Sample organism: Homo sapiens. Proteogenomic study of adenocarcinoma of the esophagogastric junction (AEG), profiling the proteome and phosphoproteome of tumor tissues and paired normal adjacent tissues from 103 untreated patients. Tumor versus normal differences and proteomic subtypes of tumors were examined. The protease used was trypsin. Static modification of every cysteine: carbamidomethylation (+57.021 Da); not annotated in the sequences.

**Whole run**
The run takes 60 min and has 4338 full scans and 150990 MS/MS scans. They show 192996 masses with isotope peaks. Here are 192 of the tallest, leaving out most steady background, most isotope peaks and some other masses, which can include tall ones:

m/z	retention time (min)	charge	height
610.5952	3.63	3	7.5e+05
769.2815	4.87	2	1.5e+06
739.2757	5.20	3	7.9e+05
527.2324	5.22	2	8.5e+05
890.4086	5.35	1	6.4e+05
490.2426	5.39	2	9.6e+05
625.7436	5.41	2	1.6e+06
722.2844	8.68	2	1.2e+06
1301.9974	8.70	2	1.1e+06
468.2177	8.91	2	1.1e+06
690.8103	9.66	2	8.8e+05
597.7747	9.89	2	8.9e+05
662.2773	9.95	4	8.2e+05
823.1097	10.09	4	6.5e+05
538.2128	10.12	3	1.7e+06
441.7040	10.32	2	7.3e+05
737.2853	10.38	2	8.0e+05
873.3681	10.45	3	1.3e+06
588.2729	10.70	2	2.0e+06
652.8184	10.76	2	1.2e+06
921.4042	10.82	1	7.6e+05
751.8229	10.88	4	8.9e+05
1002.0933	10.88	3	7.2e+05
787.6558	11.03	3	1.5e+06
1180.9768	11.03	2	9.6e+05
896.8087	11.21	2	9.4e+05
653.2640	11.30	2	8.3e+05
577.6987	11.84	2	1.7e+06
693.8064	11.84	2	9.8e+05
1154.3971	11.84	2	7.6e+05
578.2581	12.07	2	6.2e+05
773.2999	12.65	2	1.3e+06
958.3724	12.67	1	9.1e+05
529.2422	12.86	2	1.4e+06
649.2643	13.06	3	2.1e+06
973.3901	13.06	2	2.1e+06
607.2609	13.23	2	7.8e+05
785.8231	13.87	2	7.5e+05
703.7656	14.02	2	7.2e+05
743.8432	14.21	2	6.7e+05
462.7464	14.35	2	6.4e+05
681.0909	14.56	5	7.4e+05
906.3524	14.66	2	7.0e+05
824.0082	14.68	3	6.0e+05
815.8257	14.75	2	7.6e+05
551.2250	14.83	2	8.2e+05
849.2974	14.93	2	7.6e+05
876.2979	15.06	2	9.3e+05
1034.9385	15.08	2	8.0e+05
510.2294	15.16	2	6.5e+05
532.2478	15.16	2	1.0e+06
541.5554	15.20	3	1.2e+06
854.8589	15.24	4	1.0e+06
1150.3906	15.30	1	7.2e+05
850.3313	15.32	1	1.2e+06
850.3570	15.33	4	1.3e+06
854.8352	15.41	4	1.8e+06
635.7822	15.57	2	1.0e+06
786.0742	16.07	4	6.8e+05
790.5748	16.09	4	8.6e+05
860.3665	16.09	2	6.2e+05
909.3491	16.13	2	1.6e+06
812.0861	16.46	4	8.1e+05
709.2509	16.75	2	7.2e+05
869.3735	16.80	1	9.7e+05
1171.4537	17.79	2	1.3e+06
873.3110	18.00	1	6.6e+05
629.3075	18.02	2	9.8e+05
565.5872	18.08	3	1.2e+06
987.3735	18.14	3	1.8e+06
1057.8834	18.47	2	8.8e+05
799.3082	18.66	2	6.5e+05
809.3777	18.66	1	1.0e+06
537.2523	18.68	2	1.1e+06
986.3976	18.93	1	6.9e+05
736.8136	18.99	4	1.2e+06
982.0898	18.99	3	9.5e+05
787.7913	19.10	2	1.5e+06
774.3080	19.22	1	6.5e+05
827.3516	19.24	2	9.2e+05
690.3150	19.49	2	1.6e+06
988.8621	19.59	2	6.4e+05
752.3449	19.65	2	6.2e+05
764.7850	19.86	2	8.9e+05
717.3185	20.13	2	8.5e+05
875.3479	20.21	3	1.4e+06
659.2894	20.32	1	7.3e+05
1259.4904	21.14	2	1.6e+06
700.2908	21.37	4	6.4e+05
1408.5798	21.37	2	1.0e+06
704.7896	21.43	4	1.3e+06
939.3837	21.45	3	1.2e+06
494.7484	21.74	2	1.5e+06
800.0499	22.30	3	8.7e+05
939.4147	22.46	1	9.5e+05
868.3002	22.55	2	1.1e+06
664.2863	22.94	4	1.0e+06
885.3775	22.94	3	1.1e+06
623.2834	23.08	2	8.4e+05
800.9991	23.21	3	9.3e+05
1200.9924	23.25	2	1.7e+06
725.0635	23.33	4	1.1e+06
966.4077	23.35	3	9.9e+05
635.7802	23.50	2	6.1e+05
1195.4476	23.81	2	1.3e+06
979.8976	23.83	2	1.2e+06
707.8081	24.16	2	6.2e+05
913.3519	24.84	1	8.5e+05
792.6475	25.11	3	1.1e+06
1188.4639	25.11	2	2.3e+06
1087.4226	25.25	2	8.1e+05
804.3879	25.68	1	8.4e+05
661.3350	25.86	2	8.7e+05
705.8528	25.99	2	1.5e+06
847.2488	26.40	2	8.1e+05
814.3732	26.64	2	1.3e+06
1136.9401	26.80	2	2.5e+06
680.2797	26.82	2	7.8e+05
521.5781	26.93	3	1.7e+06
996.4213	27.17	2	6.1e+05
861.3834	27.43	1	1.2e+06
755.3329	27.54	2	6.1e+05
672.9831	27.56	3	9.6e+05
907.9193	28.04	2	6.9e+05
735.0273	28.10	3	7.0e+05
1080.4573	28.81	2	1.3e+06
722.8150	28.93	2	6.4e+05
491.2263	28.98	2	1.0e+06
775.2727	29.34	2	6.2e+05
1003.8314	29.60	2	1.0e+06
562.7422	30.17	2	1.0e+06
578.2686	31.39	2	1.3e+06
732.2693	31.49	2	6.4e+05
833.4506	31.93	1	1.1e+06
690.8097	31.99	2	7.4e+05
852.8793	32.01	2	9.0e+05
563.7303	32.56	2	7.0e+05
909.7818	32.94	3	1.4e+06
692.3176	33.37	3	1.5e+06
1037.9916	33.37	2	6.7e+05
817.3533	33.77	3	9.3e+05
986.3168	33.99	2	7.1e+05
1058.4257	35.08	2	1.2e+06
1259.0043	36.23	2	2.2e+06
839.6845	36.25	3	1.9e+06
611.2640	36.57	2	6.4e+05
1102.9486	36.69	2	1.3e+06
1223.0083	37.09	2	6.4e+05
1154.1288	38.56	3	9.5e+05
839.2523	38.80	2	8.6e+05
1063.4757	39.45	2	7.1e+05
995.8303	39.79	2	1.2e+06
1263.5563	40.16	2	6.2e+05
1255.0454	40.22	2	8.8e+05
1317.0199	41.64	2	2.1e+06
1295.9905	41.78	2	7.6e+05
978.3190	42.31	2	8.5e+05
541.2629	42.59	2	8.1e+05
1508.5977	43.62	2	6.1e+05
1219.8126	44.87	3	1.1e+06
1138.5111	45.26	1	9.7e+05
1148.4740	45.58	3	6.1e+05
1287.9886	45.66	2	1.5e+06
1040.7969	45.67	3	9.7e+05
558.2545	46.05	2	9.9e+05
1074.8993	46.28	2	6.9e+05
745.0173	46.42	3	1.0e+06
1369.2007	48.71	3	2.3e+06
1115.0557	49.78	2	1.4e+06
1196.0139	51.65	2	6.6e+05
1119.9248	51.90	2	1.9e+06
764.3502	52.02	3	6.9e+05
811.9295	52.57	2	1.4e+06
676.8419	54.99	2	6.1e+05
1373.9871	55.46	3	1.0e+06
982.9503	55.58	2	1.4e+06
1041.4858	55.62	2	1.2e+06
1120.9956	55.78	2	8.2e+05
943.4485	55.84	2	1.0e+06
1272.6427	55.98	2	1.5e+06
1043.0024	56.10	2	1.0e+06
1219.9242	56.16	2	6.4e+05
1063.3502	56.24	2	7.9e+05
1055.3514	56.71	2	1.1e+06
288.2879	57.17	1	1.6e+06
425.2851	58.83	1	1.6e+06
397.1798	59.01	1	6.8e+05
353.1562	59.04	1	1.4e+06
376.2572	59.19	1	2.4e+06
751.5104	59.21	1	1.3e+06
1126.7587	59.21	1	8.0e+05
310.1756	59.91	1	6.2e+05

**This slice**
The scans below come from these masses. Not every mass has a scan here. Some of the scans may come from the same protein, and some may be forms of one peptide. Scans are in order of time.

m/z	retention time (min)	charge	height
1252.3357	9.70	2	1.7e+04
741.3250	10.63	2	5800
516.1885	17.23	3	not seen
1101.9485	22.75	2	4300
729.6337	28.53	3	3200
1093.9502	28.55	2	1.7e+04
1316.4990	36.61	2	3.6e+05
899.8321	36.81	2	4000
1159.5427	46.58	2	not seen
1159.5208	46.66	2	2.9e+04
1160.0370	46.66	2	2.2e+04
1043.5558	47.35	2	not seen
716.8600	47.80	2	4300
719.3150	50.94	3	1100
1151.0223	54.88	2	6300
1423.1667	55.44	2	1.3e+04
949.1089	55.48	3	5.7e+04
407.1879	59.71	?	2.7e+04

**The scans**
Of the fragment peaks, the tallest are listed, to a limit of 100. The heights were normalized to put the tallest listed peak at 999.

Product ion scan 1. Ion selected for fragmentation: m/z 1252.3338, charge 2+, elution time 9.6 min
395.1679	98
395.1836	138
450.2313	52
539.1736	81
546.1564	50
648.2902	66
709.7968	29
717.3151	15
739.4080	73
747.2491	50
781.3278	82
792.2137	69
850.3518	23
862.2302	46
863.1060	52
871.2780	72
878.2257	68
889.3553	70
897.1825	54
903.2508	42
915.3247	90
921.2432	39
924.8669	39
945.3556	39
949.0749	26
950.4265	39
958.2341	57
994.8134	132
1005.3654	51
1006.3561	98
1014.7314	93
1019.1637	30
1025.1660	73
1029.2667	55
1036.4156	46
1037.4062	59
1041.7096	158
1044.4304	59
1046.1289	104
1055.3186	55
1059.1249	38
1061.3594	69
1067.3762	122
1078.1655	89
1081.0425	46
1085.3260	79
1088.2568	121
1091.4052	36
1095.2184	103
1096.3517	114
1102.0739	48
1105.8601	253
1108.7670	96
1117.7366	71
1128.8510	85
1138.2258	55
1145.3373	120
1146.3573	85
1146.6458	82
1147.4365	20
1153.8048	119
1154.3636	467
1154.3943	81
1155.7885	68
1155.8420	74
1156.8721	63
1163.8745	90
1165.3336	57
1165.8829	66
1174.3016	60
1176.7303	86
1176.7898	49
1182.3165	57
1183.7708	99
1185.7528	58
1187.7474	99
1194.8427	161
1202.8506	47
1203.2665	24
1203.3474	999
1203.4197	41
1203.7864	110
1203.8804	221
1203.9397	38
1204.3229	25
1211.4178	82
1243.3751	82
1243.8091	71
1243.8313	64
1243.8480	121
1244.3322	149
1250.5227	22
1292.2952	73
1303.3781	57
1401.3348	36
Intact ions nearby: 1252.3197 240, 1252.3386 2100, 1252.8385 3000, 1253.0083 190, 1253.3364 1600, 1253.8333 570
Fragment matches: no ion series assigned
Top candidate: not identified

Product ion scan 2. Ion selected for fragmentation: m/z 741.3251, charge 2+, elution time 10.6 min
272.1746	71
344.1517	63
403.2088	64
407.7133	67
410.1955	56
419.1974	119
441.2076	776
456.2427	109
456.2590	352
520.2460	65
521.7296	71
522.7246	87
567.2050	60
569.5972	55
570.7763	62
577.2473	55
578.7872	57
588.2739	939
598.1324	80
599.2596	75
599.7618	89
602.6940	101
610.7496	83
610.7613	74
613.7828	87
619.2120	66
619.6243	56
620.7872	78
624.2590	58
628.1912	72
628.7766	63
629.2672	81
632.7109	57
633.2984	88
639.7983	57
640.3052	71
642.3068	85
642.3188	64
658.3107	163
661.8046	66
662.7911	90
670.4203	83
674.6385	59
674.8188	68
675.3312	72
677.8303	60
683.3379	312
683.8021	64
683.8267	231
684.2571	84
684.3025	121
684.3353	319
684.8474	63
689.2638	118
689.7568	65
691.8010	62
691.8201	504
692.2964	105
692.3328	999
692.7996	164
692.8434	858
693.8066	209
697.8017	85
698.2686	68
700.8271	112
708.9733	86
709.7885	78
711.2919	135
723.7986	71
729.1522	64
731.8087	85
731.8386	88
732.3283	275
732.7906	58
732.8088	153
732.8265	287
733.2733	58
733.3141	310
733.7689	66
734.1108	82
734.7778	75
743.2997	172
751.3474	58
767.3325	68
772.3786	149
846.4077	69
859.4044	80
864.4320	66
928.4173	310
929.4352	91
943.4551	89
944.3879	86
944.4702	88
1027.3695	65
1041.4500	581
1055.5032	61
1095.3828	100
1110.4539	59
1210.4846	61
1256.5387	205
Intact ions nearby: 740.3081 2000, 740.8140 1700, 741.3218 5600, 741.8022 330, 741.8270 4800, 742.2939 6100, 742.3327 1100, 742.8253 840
Fragment matches: {"692.3328": "precursor-98^2+", "441.2076": "b4", "1041.4500": "y9", "456.2590": "y4", "928.4173": "b9-98", "732.8265": "precursor-18^2+ iso1", "732.3283": "precursor-18^2+", "1256.5387": "y11", "692.7996": "y12^2+", "732.8088": "precursor-17^2+", "772.3786": "b7", "684.3025": "y12-17^2+", "944.3879": "y8", "859.4044": "b8", "272.1746": "y2", "846.4077": "y8-98", "520.2460": "b5-18", "683.8021": "y12-18^2+", "628.7766": "y11^2+", "1210.4846": "b11"}
Top candidate: PQSQPPHSS(ph)PSPR (confidence 98%)
Source protein: CREB-binding protein (CREBBP, Q92793) (or a close relative)

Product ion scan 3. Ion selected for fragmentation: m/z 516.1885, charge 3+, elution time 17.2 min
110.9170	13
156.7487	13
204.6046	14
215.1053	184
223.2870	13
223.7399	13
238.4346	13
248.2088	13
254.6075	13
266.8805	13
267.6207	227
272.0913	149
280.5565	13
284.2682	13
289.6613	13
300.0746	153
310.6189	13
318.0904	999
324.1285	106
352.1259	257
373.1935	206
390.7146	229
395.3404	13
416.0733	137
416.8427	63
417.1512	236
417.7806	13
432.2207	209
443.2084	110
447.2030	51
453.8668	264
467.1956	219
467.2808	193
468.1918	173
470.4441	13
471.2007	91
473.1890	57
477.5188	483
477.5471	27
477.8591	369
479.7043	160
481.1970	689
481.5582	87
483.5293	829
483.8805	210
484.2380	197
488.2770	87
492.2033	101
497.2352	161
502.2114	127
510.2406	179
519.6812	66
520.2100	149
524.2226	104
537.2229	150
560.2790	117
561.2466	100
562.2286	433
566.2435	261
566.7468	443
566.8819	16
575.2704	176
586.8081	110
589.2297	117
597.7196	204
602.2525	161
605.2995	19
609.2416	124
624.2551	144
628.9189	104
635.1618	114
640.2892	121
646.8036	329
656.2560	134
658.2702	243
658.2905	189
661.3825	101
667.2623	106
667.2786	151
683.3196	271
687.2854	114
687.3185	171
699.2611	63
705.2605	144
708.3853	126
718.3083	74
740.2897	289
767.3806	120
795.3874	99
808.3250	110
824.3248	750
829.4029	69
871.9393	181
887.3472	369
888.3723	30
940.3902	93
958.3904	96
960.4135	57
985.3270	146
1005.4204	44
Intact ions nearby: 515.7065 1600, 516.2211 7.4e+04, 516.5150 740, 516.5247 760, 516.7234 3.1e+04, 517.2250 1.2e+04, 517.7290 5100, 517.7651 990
Fragment matches: {"318.0904": "y3-98", "483.5293": "precursor-98^3+", "824.3248": "b7", "481.1970": "b8^2+", "562.2286": "b5", "887.3472": "y8-98", "740.2897": "y7-98", "566.2435": "b10^2+", "658.2702": "b12-98^2+", "479.7043": "y9-98^2+", "985.3270": "y8", "705.2605": "y12^2+", "416.0733": "y3", "656.2560": "y12-98^2+", "324.1285": "int(DHA)", "958.3904": "y9-98", "519.6812": "y9-18^2+", "473.1890": "b4-18"}
Top candidate: HSEHAFDHAVDS(ph)D (confidence 99%)
Source protein: Ectonucleoside triphosphate diphosphohydrolase 3 (ENTPD3, O75355)

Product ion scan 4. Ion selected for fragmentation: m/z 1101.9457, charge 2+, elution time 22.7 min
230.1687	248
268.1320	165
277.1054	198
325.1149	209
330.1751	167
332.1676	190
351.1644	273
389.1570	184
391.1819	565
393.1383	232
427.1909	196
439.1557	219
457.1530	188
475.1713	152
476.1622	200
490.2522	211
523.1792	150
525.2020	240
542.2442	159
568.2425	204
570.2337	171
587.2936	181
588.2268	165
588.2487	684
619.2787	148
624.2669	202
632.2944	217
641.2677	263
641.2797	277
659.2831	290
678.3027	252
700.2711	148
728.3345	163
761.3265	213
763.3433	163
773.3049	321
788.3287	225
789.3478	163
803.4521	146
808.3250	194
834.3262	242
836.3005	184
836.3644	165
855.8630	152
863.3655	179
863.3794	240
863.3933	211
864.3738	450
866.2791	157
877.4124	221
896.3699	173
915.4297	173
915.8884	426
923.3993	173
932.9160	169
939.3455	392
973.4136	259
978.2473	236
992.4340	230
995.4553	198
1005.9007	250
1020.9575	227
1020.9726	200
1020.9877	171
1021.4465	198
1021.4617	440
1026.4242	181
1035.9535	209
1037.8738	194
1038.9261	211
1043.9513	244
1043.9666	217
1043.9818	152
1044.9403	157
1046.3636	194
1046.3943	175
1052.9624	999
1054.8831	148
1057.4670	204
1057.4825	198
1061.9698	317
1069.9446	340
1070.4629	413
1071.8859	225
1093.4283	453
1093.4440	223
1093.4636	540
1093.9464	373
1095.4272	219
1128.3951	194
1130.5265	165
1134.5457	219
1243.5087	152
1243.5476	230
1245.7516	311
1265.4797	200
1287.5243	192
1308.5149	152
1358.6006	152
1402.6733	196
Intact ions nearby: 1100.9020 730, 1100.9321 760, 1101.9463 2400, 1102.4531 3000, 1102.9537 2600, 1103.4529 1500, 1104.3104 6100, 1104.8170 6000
Fragment matches: {"1052.9624": "precursor-98^2+", "588.2487": "b5", "391.1819": "y3", "1093.9464": "precursor-17^2+ iso1", "659.2831": "b6", "641.2797": "b6-18", "863.3794": "y7", "992.4340": "y8", "788.3287": "b7", "1093.4440": "precursor-17^2+", "1095.4272": "y9-64", "490.2522": "y4", "808.3250": "y13^2+", "1287.5243": "y10", "457.1530": "b4-18", "570.2337": "b5-18", "475.1713": "b4", "855.8630": "y14-18^2+"}
Top candidate: EETDIAEQKS(ph)EPM(ox)EVDEK (confidence 99%)
Source protein: CREB-binding protein (CREBBP, Q92793)

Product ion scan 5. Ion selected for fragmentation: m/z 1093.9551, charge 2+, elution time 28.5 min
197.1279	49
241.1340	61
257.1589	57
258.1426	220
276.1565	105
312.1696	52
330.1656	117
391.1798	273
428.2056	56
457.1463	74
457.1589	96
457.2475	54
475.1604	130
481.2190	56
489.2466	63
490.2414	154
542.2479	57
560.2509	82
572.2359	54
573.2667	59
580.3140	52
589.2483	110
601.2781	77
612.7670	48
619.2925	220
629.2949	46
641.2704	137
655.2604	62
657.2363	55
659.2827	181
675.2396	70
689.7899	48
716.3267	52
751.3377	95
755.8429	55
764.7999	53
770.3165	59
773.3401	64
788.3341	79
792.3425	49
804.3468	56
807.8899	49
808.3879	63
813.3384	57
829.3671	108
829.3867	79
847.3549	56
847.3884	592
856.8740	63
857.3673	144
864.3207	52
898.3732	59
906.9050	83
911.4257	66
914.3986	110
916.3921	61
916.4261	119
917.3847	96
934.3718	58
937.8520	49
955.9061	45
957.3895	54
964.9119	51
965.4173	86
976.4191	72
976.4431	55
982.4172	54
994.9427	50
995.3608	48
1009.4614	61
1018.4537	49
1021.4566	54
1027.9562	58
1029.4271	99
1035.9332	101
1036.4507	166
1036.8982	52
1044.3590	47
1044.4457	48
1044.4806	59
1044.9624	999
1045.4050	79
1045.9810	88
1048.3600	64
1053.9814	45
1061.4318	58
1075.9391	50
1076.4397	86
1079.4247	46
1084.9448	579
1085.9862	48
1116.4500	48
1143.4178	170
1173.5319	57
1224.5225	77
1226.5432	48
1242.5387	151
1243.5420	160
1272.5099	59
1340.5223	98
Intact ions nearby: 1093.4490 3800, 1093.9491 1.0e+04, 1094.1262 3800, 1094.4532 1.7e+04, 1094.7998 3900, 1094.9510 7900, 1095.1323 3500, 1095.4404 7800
Compared with scan 4, the neutral mass is about 15.98 Da lighter. Recurring here: that scan's b4, b6, b7, y3 and y4. Moved by the same mass: scan 4's y7 to 847.3884.
Fragment matches: {"1044.9624": "precursor-98^2+", "847.3884": "y7", "1084.9448": "precursor-18^2+", "391.1798": "y3", "258.1426": "y2-18", "619.2925": "y5", "659.2827": "b6", "1143.4178": "y9", "1243.5420": "b11-98 iso1", "490.2414": "y4", "1242.5387": "b11-98", "641.2704": "b6-18", "475.1604": "b4", "330.1656": "int(TDI)", "914.3986": "y15^2+", "829.3671": "y7-18", "276.1565": "y2", "1029.4271": "y17^2+", "1340.5223": "b11", "457.1589": "b4-18", "751.3377": "y13-98^2+", "965.4173": "y16^2+ iso1", "788.3341": "b7", "601.2781": "y5-18", "976.4191": "y8", "808.3879": "y14-98^2+ iso1", "856.8740": "y14^2+", "916.3921": "b8", "898.3732": "b8-18", "770.3165": "b7-18", "1044.4806": "b9", "257.1589": "int(QK)", "1173.5319": "y10-98", "572.2359": "int(PMEVD)", "964.9119": "y16^2+", "807.8899": "y14-98^2+", "955.9061": "y16-18^2+"}
Top candidate: EETDIAEQKS(ph)EPMEVDEK (confidence 99%)
Source protein: CREB-binding protein (CREBBP, Q92793)

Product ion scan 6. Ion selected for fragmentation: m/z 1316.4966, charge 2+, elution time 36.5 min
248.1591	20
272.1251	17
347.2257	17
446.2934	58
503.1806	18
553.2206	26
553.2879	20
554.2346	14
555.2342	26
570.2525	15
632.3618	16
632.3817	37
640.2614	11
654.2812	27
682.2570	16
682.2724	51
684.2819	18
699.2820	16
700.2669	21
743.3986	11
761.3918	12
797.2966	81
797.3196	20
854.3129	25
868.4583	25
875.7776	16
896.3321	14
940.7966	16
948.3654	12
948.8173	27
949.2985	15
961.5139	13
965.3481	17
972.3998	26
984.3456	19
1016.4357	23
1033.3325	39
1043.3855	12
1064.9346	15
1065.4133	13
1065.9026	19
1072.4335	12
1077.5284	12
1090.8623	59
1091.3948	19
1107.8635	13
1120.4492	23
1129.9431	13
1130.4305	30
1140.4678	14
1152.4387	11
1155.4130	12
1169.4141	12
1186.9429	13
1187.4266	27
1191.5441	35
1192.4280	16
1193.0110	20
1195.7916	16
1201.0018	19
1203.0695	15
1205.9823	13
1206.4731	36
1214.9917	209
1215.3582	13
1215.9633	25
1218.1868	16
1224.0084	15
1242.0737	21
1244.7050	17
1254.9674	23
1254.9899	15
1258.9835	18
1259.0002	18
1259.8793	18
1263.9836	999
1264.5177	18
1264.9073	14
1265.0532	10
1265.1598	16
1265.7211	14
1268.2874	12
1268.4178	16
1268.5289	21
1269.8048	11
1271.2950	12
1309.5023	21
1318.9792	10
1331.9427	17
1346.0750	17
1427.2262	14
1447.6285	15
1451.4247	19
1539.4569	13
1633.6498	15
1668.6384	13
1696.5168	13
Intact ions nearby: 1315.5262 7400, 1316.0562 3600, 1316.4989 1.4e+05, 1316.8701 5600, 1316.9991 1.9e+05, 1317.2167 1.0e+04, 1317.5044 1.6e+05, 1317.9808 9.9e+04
Fragment matches: no ion series assigned
Top candidate: no confident match

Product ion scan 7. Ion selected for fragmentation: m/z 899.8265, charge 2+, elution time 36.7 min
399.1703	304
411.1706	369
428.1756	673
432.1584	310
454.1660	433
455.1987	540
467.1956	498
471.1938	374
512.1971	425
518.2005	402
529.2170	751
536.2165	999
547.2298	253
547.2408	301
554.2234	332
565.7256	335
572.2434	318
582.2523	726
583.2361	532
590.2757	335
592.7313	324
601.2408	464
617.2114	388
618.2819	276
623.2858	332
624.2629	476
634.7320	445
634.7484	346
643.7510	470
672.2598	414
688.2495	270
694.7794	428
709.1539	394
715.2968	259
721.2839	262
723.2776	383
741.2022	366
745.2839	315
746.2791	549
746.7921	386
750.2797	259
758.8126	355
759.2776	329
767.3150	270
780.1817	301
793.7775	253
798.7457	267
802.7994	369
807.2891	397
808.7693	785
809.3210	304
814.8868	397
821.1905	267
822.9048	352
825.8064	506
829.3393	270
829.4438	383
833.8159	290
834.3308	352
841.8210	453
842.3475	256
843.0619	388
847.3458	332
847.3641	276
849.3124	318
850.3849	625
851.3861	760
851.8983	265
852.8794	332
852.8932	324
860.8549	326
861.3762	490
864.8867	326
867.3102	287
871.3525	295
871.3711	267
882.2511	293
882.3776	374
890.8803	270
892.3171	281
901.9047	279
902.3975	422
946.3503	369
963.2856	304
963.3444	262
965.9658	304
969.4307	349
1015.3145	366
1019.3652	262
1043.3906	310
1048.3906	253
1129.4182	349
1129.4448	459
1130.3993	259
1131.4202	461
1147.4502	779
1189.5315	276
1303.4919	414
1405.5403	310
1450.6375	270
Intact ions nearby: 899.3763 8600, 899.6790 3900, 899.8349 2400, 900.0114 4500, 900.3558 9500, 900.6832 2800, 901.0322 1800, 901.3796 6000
Fragment matches: {"1147.4502": "b11", "529.2170": "b5-18", "428.1756": "b4-18", "467.1956": "y4-98", "601.2408": "b6-17", "1129.4448": "b11-18", "1303.4919": "b13-98", "590.2757": "a6", "554.2234": "y5-98", "847.3458": "b8", "547.2408": "b5", "618.2819": "b6", "829.3393": "b8-18", "715.2968": "b7-18"}
Top candidate: QTSETADNDNASS(ph)FTM (confidence 65%) / QTSETADNDNAS(ph)SFTM (confidence 20%)
These differ only in where the modification sits.
Source protein: C-C chemokine receptor type 6 (CCR6, P51684)

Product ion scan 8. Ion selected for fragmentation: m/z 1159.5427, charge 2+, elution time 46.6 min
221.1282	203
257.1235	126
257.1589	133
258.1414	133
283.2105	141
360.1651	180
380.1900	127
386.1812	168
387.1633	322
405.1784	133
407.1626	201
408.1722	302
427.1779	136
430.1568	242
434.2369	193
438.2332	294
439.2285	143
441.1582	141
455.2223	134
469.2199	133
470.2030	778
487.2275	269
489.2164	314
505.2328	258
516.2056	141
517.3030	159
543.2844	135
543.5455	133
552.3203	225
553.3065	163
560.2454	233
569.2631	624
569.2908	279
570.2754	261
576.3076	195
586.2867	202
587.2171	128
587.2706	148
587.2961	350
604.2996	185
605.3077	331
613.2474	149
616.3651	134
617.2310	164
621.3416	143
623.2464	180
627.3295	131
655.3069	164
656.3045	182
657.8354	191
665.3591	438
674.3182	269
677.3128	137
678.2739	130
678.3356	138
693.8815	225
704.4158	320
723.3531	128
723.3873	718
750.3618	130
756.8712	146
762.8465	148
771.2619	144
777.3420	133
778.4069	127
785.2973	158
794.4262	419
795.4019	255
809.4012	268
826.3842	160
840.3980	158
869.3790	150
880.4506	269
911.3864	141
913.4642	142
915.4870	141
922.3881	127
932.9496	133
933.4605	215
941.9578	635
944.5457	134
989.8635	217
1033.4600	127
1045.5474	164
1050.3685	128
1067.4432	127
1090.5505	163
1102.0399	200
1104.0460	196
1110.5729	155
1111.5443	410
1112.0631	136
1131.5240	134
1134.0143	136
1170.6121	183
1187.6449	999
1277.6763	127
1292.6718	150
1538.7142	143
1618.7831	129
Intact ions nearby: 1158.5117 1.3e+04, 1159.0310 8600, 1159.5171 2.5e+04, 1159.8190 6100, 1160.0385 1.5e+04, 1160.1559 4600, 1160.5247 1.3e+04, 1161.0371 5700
Fragment matches: {"1187.6449": "y11", "665.3591": "y5", "387.1633": "b3-17", "438.2332": "y3", "487.2275": "b4-18", "674.3182": "b6-17", "880.4506": "y8", "505.2328": "b4", "576.3076": "a5", "604.2996": "b5", "1170.6121": "y11-17", "386.1812": "b3-18", "257.1589": "y2-18", "258.1414": "y2-17", "1033.4600": "b10-98", "257.1235": "b2"}
Top candidate: QQFTVSSGES(ph)PPLSAGNIYQK (confidence 70%) / QQFTVSS(ph)GESPPLSAGNIYQK (confidence 15%) / QQFTVS(ph)SGESPPLSAGNIYQK (confidence 5%)
These differ only in where the modification sits.
Source protein: WD repeat-containing protein 81 (WDR81, Q562E7)

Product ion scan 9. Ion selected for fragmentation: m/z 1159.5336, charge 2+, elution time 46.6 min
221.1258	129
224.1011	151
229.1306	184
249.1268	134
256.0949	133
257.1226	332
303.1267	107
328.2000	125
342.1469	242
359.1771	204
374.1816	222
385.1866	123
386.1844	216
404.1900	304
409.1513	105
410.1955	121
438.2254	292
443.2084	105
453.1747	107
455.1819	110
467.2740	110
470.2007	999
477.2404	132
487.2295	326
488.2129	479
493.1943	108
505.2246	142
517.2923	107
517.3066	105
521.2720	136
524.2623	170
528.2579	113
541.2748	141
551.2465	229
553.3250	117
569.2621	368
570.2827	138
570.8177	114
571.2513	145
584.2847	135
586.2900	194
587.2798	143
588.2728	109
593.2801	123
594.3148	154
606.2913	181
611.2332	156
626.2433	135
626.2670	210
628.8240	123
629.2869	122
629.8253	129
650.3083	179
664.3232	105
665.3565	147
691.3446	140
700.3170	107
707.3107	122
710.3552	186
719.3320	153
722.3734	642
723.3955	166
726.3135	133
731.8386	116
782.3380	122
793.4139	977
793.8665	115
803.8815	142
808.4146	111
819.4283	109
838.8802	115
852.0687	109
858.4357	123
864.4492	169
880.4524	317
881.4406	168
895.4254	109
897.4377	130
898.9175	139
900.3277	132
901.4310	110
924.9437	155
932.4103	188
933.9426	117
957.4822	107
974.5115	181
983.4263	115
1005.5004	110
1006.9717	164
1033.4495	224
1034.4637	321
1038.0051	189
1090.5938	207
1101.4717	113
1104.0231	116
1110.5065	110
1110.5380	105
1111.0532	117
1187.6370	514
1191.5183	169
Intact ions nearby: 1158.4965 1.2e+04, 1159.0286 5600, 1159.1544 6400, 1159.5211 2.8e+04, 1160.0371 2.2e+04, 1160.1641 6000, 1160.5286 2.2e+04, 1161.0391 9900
Fragment matches: {"793.4139": "y7", "722.3734": "y6", "1187.6370": "y11", "488.2129": "b4-17", "257.1226": "b2", "487.2295": "b4-18", "880.4524": "y8", "404.1900": "b3", "438.2254": "y3", "1033.4495": "b10-98", "386.1844": "b3-18", "1090.5938": "y10", "586.2900": "b5-18", "229.1306": "a2", "594.3148": "y11^2+", "665.3565": "y5", "587.2798": "b5-17", "691.3446": "b6", "898.9175": "y17-17^2+", "628.8240": "y12-98^2+", "858.4357": "y17-98^2+", "1110.5380": "precursor-98^2+"}
Top candidate: QQFTVSSGES(ph)PPLSAGNIYQK (confidence 65%) / QQFTVSS(ph)GESPPLSAGNIYQK (confidence 15%) / QQFTVS(ph)SGESPPLSAGNIYQK (confidence 15%)
These differ only in where the modification sits.
Source protein: WD repeat-containing protein 81 (WDR81, Q562E7)

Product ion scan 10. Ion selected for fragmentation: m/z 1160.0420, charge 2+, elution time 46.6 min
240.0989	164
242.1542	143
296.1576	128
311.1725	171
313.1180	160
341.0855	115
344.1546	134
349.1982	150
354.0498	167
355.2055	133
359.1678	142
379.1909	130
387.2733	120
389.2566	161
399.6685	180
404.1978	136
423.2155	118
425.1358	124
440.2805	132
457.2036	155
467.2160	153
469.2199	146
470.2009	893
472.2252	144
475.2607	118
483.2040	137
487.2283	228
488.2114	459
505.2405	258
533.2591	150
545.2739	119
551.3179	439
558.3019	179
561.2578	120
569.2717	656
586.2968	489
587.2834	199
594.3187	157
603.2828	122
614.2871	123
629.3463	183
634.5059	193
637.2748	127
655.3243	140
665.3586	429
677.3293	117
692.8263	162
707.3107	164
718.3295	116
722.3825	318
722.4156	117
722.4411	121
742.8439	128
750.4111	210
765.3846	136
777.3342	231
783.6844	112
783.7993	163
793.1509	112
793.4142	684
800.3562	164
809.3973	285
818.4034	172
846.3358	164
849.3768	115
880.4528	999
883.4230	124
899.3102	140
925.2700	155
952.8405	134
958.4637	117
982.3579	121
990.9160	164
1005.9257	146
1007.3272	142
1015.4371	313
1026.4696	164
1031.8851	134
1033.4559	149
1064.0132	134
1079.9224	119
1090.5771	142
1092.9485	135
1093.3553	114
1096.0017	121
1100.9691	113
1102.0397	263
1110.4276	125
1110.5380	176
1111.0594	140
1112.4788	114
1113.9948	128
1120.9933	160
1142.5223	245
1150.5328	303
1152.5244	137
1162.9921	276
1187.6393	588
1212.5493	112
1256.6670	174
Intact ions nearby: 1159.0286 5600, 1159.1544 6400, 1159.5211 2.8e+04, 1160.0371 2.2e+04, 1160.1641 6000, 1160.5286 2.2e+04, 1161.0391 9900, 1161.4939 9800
Fragment matches: {"880.4528": "y8", "793.4142": "y7", "1187.6393": "y11", "586.2968": "b5-18", "488.2114": "b4-17", "551.3179": "y4", "665.3586": "y5", "722.3825": "y6", "1150.5328": "precursor-18^2+", "505.2405": "b4", "487.2283": "b4-18", "587.2834": "b5-17", "1110.5380": "precursor-98^2+", "1256.6670": "y12-98", "240.0989": "b2-17", "594.3187": "y11^2+", "1033.4559": "b10-98", "1090.5771": "y10", "404.1978": "b3", "765.3846": "y15-98^2+", "849.3768": "y16-17^2+"}
Top candidate: QQFTVSSGES(ph)PPLSAGNIYQK via the M+1 peak (confidence 85%) / QQFTVSS(ph)GESPPLSAGNIYQK via the M+1 peak (confidence 10%)
These differ only in where the modification sits.
Source protein: WD repeat-containing protein 81 (WDR81, Q562E7)

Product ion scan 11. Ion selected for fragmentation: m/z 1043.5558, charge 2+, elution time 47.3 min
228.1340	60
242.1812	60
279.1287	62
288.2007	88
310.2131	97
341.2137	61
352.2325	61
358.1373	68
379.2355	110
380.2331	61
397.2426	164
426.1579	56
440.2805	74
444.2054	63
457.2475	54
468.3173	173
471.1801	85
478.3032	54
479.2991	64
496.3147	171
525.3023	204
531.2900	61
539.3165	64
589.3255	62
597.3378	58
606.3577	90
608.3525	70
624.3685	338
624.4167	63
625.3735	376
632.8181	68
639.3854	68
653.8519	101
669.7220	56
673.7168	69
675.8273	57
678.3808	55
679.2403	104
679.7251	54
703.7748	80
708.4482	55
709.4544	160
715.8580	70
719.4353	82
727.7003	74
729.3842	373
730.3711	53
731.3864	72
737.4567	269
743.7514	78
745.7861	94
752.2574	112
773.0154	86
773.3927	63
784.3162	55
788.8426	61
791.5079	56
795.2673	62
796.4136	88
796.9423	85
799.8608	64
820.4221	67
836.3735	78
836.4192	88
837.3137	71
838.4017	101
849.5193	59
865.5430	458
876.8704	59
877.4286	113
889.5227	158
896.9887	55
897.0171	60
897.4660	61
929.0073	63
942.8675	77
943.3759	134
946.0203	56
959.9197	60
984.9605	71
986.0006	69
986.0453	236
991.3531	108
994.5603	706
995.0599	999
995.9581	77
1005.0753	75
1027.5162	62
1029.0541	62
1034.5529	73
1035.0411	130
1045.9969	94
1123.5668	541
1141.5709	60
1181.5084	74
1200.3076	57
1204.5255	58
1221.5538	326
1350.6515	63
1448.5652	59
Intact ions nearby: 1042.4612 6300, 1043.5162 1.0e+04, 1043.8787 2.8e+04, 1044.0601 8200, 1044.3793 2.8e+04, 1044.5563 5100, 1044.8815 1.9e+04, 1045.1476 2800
Fragment matches: {"995.0599": "precursor-98^2+ iso1", "994.5603": "precursor-98^2+", "1123.5668": "y10-98", "865.5430": "b8", "729.3842": "y6", "624.3685": "b6", "1221.5538": "y10", "737.4567": "b7", "525.3023": "int(PLSVQ)", "468.3173": "a5", "496.3147": "b5", "397.2426": "b4", "709.4544": "a7", "1035.0411": "precursor-17^2+", "379.2355": "b4-18", "310.2131": "b3", "606.3577": "b6-18", "288.2007": "y2", "836.4192": "y14-18^2+", "719.4353": "b7-18", "1034.5529": "precursor-18^2+", "531.2900": "y4", "897.4660": "y8-98", "1204.5255": "y10-17", "478.3032": "b5-18"}
Top candidate: VPLSVQLKPEVS(ph)PTQDIR (confidence 98%)
Source protein: RanBP-type and C3HC4-type zinc finger-containing protein 1 (RBCK1, Q9BYM8)

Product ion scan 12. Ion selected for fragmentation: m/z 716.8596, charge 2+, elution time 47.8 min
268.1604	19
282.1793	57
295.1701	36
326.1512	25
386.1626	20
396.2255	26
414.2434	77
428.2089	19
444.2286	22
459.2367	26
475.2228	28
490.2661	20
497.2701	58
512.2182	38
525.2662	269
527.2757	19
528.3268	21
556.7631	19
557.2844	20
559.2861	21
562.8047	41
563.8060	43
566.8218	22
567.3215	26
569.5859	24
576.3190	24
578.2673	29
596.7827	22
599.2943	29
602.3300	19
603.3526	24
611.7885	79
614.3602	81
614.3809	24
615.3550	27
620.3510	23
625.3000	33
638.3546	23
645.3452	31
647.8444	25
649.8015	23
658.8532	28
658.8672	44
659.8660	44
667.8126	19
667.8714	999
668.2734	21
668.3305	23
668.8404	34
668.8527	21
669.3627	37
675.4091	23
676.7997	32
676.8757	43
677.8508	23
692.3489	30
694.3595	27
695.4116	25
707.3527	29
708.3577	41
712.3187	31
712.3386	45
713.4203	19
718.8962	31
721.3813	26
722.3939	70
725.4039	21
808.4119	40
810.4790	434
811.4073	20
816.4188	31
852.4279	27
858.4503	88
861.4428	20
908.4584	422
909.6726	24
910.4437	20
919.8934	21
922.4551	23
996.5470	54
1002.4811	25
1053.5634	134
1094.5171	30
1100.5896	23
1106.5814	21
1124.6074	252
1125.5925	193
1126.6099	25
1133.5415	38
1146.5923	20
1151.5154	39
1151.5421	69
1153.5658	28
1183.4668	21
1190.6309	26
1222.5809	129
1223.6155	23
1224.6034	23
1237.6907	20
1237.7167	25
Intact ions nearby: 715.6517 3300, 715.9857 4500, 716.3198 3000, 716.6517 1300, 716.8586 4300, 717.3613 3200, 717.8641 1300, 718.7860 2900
Fragment matches: {"667.8714": "precursor-98^2+", "810.4790": "y8-98", "908.4584": "y8", "525.2662": "b6", "1124.6074": "y12-98", "1053.5634": "y11-98", "1222.5809": "y12", "614.3602": "y6-98", "611.7885": "y12^2+", "414.2434": "y4-98", "1151.5421": "y11", "497.2701": "a6", "282.1793": "b3", "996.5470": "y10-98", "712.3386": "y6", "562.8047": "y12-98^2+", "708.3577": "precursor-17^2+", "808.4119": "b9", "1133.5415": "y11-18", "512.2182": "y4", "625.3000": "y5", "1094.5171": "y10", "721.3813": "b8", "396.2255": "b5", "668.3305": "y13^2+", "811.4073": "y7", "1237.6907": "y13-98", "713.4203": "y7-98", "527.2757": "y11-98^2+"}
Top candidate: PLAGGEPVSLGS(ph)LR (confidence 99%)
Source protein: Glutathione peroxidase 1 (GPX1, P07203)

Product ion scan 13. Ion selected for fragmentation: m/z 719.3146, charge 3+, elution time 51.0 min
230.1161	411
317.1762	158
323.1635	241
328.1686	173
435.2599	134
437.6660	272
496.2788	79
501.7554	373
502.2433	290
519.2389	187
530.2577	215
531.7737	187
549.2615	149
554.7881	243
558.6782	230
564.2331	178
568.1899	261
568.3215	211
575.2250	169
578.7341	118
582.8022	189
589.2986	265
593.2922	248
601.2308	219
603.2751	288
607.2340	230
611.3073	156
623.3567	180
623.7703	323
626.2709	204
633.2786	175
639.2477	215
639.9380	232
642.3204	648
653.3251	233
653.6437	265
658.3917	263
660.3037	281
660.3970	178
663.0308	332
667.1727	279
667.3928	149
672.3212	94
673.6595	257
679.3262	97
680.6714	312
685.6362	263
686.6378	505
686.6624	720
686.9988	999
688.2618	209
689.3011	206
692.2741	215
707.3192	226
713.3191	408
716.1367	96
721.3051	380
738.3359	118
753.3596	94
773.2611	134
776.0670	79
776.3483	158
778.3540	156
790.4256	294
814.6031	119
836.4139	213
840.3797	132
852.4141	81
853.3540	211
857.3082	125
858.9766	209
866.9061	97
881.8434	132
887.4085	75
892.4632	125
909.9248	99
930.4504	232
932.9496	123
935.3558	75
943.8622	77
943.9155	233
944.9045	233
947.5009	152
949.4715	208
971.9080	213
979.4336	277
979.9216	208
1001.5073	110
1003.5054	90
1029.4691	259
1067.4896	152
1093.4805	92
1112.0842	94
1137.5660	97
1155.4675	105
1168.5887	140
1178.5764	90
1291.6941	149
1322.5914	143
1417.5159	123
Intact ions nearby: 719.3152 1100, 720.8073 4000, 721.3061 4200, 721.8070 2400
Fragment matches: {"686.9988": "precursor-98^3+ iso1", "686.6624": "precursor-98^3+", "713.3191": "precursor-18^3+", "979.4336": "y17^2+", "437.6660": "b8^2+", "658.3917": "y5", "593.2922": "y10^2+", "943.9155": "y16^2+", "930.4504": "y17-98^2+", "707.3192": "b7", "776.3483": "b8-98", "1168.5887": "y10-17", "1001.5073": "y8", "1155.4675": "b11", "679.3262": "a7"}
Top candidate: TPAGGWHS(ph)PPSPDMQELLR (confidence 75%) / TPAGGWHSPPS(ph)PDMQELLR (confidence 15%)
These differ only in where the modification sits.
Source protein: WD repeat-containing protein 81 (WDR81, Q562E7)

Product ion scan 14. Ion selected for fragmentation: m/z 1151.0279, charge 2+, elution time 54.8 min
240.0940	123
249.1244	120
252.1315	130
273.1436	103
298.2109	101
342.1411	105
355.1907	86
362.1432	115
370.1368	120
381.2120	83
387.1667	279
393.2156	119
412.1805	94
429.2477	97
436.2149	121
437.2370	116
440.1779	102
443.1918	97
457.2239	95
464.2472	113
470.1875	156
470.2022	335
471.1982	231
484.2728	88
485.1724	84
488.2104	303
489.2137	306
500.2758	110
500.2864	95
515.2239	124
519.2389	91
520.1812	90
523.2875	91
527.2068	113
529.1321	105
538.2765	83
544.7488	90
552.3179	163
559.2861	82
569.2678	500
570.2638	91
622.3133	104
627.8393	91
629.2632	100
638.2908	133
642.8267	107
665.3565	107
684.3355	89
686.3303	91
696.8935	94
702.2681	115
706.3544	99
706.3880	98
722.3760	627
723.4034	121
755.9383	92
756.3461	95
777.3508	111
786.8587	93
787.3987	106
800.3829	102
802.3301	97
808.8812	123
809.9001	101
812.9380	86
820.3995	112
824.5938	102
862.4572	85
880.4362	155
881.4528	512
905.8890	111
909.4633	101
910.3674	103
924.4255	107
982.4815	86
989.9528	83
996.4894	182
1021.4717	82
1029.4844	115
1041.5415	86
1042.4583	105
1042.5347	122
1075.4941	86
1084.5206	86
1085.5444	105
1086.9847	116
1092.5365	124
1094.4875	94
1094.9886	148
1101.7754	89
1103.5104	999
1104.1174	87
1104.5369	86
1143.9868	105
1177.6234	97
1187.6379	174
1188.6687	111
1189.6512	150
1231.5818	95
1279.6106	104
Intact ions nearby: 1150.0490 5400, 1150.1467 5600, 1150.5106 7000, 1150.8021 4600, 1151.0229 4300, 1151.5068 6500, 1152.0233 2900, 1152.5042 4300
Fragment matches: {"722.3760": "y6", "569.2678": "b5-18", "470.2022": "b4-18", "488.2104": "b4", "387.1667": "b3", "1187.6379": "y11", "880.4362": "y8", "240.0940": "b2", "808.8812": "y16-98^2+", "370.1368": "b3-17", "1086.9847": "y20-17^2+", "665.3565": "y5", "570.2638": "b5-17", "523.2875": "int(PPLSAG)", "982.4815": "y19-98^2+", "862.4572": "y8-18"}
Top candidate: (pyro)-QQFTVSSGES(ph)PPLSAGNIYQK (confidence 70%) / (pyro)-QQFTVSS(ph)GESPPLSAGNIYQK (confidence 10%) / (pyro)-QQFTVS(ph)SGESPPLSAGNIYQK (confidence 5%)
These differ only in where the modification sits.
Source protein: WD repeat-containing protein 81 (WDR81, Q562E7)

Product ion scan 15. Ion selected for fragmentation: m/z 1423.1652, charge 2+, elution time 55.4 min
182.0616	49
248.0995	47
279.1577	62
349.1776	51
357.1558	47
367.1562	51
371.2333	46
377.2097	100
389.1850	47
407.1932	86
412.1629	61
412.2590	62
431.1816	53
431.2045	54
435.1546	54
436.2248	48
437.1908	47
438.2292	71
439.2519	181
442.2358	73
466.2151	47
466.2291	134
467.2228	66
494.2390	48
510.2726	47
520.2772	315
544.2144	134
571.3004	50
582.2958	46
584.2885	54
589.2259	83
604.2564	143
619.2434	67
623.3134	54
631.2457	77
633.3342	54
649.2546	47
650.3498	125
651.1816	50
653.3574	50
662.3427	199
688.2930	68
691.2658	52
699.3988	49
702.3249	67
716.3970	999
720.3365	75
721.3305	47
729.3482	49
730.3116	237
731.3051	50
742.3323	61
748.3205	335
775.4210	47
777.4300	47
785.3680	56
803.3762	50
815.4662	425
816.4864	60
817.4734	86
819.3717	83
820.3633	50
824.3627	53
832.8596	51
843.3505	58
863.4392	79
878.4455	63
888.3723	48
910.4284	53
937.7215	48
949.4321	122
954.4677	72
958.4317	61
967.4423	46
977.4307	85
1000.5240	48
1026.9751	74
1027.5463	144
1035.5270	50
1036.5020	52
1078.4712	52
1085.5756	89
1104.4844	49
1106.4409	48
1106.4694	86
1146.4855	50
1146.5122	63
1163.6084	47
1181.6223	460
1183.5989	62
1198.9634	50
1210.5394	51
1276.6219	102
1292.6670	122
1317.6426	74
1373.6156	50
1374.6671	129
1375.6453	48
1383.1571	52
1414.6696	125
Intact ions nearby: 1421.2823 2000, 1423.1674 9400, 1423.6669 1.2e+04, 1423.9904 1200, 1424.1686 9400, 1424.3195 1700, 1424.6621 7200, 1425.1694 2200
Fragment matches: {"716.3970": "y6", "1181.6223": "y11", "815.4662": "y7", "748.3205": "b7", "520.2772": "y4", "730.3116": "b7-18", "439.2519": "int(PVLE)", "1027.5463": "y9", "466.2291": "int(PGPDV)", "544.2144": "b5-18", "650.3498": "b7-98", "949.4321": "a10", "407.1932": "y3", "1106.4694": "b11", "977.4307": "b10", "631.2457": "b6-18", "1078.4712": "a11", "367.1562": "int(PGPD)", "1373.6156": "y26^2+", "888.3723": "b9-18", "389.1850": "y3-18", "649.2546": "b6", "1163.6084": "y11-18"}
Top candidate: VPT(ph)PSSVASAETNSQQPGPDVPVLEMK (confidence 80%) / VPTPS(ph)SVASAETNSQQPGPDVPVLEMK (confidence 5%)
These differ only in where the modification sits.
Source protein: CREB-binding protein (CREBBP, Q92793)

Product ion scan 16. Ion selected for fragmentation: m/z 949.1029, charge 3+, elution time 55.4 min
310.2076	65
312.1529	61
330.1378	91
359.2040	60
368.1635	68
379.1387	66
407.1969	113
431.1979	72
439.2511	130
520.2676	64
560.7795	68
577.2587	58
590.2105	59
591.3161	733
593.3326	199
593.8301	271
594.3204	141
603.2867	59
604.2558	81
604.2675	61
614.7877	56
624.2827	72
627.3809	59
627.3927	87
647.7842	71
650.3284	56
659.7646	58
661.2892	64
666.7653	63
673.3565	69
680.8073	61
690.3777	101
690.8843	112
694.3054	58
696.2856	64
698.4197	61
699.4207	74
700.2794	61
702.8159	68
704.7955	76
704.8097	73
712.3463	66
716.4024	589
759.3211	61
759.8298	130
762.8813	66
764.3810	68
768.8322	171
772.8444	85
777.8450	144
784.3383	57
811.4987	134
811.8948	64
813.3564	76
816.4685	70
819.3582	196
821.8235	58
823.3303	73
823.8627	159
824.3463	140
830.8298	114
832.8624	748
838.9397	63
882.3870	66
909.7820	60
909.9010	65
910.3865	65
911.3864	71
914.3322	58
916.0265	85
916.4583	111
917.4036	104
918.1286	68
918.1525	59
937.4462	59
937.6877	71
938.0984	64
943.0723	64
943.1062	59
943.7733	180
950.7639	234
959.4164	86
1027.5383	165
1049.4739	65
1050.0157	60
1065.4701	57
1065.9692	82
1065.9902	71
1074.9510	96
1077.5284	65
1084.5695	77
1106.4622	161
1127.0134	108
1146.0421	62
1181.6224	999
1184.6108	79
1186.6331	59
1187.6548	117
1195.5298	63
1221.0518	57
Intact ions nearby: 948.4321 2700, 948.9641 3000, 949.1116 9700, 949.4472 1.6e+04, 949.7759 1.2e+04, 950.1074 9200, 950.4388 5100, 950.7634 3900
Fragment matches: {"1181.6224": "y11", "591.3161": "y11^2+", "716.4024": "y6", "819.3582": "b8", "1027.5383": "y9", "1106.4622": "b11", "439.2511": "int(PVLE)", "407.1969": "y3", "916.4583": "precursor-98^3+", "330.1378": "int(NSQ)", "959.4164": "b10-18", "1084.5695": "y10", "762.8813": "y14^2+", "312.1529": "int(PDV)", "943.1062": "precursor-18^3+"}
Top candidate: VPT(ph)PSSVASAETNSQQPGPDVPVLEMK (confidence 30%) / VPTPSS(ph)VASAETNSQQPGPDVPVLEMK (confidence 30%) / VPTPS(ph)SVASAETNSQQPGPDVPVLEMK (confidence 25%)
These differ only in where the modification sits.
Source protein: CREB-binding protein (CREBBP, Q92793)

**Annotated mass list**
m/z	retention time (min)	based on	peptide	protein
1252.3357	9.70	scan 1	unassigned	-
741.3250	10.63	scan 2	PQSQPPHSS(ph)PSPR	CREBBP (or a close relative)
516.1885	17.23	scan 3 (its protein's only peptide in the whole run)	HSEHAFDHAVDS(ph)D	ENTPD3 (rests on one peptide)
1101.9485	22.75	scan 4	EETDIAEQKS(ph)EPM(ox)EVDEK	CREBBP
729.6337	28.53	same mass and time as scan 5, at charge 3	EETDIAEQKS(ph)EPMEVDEK	CREBBP
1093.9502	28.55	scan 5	EETDIAEQKS(ph)EPMEVDEK	CREBBP
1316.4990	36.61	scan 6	unassigned	-
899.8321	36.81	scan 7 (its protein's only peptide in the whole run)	QTSETADNDNASS(ph)FTM (site uncertain)	CCR6 (rests on one peptide)
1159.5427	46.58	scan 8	QQFTVSSGES(ph)PPLSAGNIYQK (site uncertain)	WDR81
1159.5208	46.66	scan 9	QQFTVSSGES(ph)PPLSAGNIYQK (site uncertain)	WDR81
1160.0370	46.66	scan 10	QQFTVSSGES(ph)PPLSAGNIYQK via the M+1 peak (site uncertain)	WDR81
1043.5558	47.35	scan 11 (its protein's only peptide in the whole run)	VPLSVQLKPEVS(ph)PTQDIR	RBCK1 (rests on one peptide)
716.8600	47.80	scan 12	PLAGGEPVSLGS(ph)LR	GPX1
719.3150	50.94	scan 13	TPAGGWHS(ph)PPSPDMQELLR (site uncertain)	WDR81
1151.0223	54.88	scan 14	(pyro)-QQFTVSSGES(ph)PPLSAGNIYQK (site uncertain)	WDR81
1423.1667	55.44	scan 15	VPT(ph)PSSVASAETNSQQPGPDVPVLEMK (site uncertain)	CREBBP
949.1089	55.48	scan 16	VPT(ph)PSSVASAETNSQQPGPDVPVLEMK (site uncertain)	CREBBP
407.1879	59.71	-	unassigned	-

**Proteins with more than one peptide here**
- Scans 2, 4, 5, 15 and 16: 3 peptides of CREB-binding protein (CREBBP, Q92793). These scans cover residues 972-998, 1034-1051 and 2354-2366 of its 2442 residues. 1 of the peptides could also come from a close relative.
- Scans 8, 9, 10, 13 and 14: 2 peptides of WD repeat-containing protein 81 (WDR81, Q562E7). These scans cover residues 14-32 and 1263-1283 of its 1941 residues.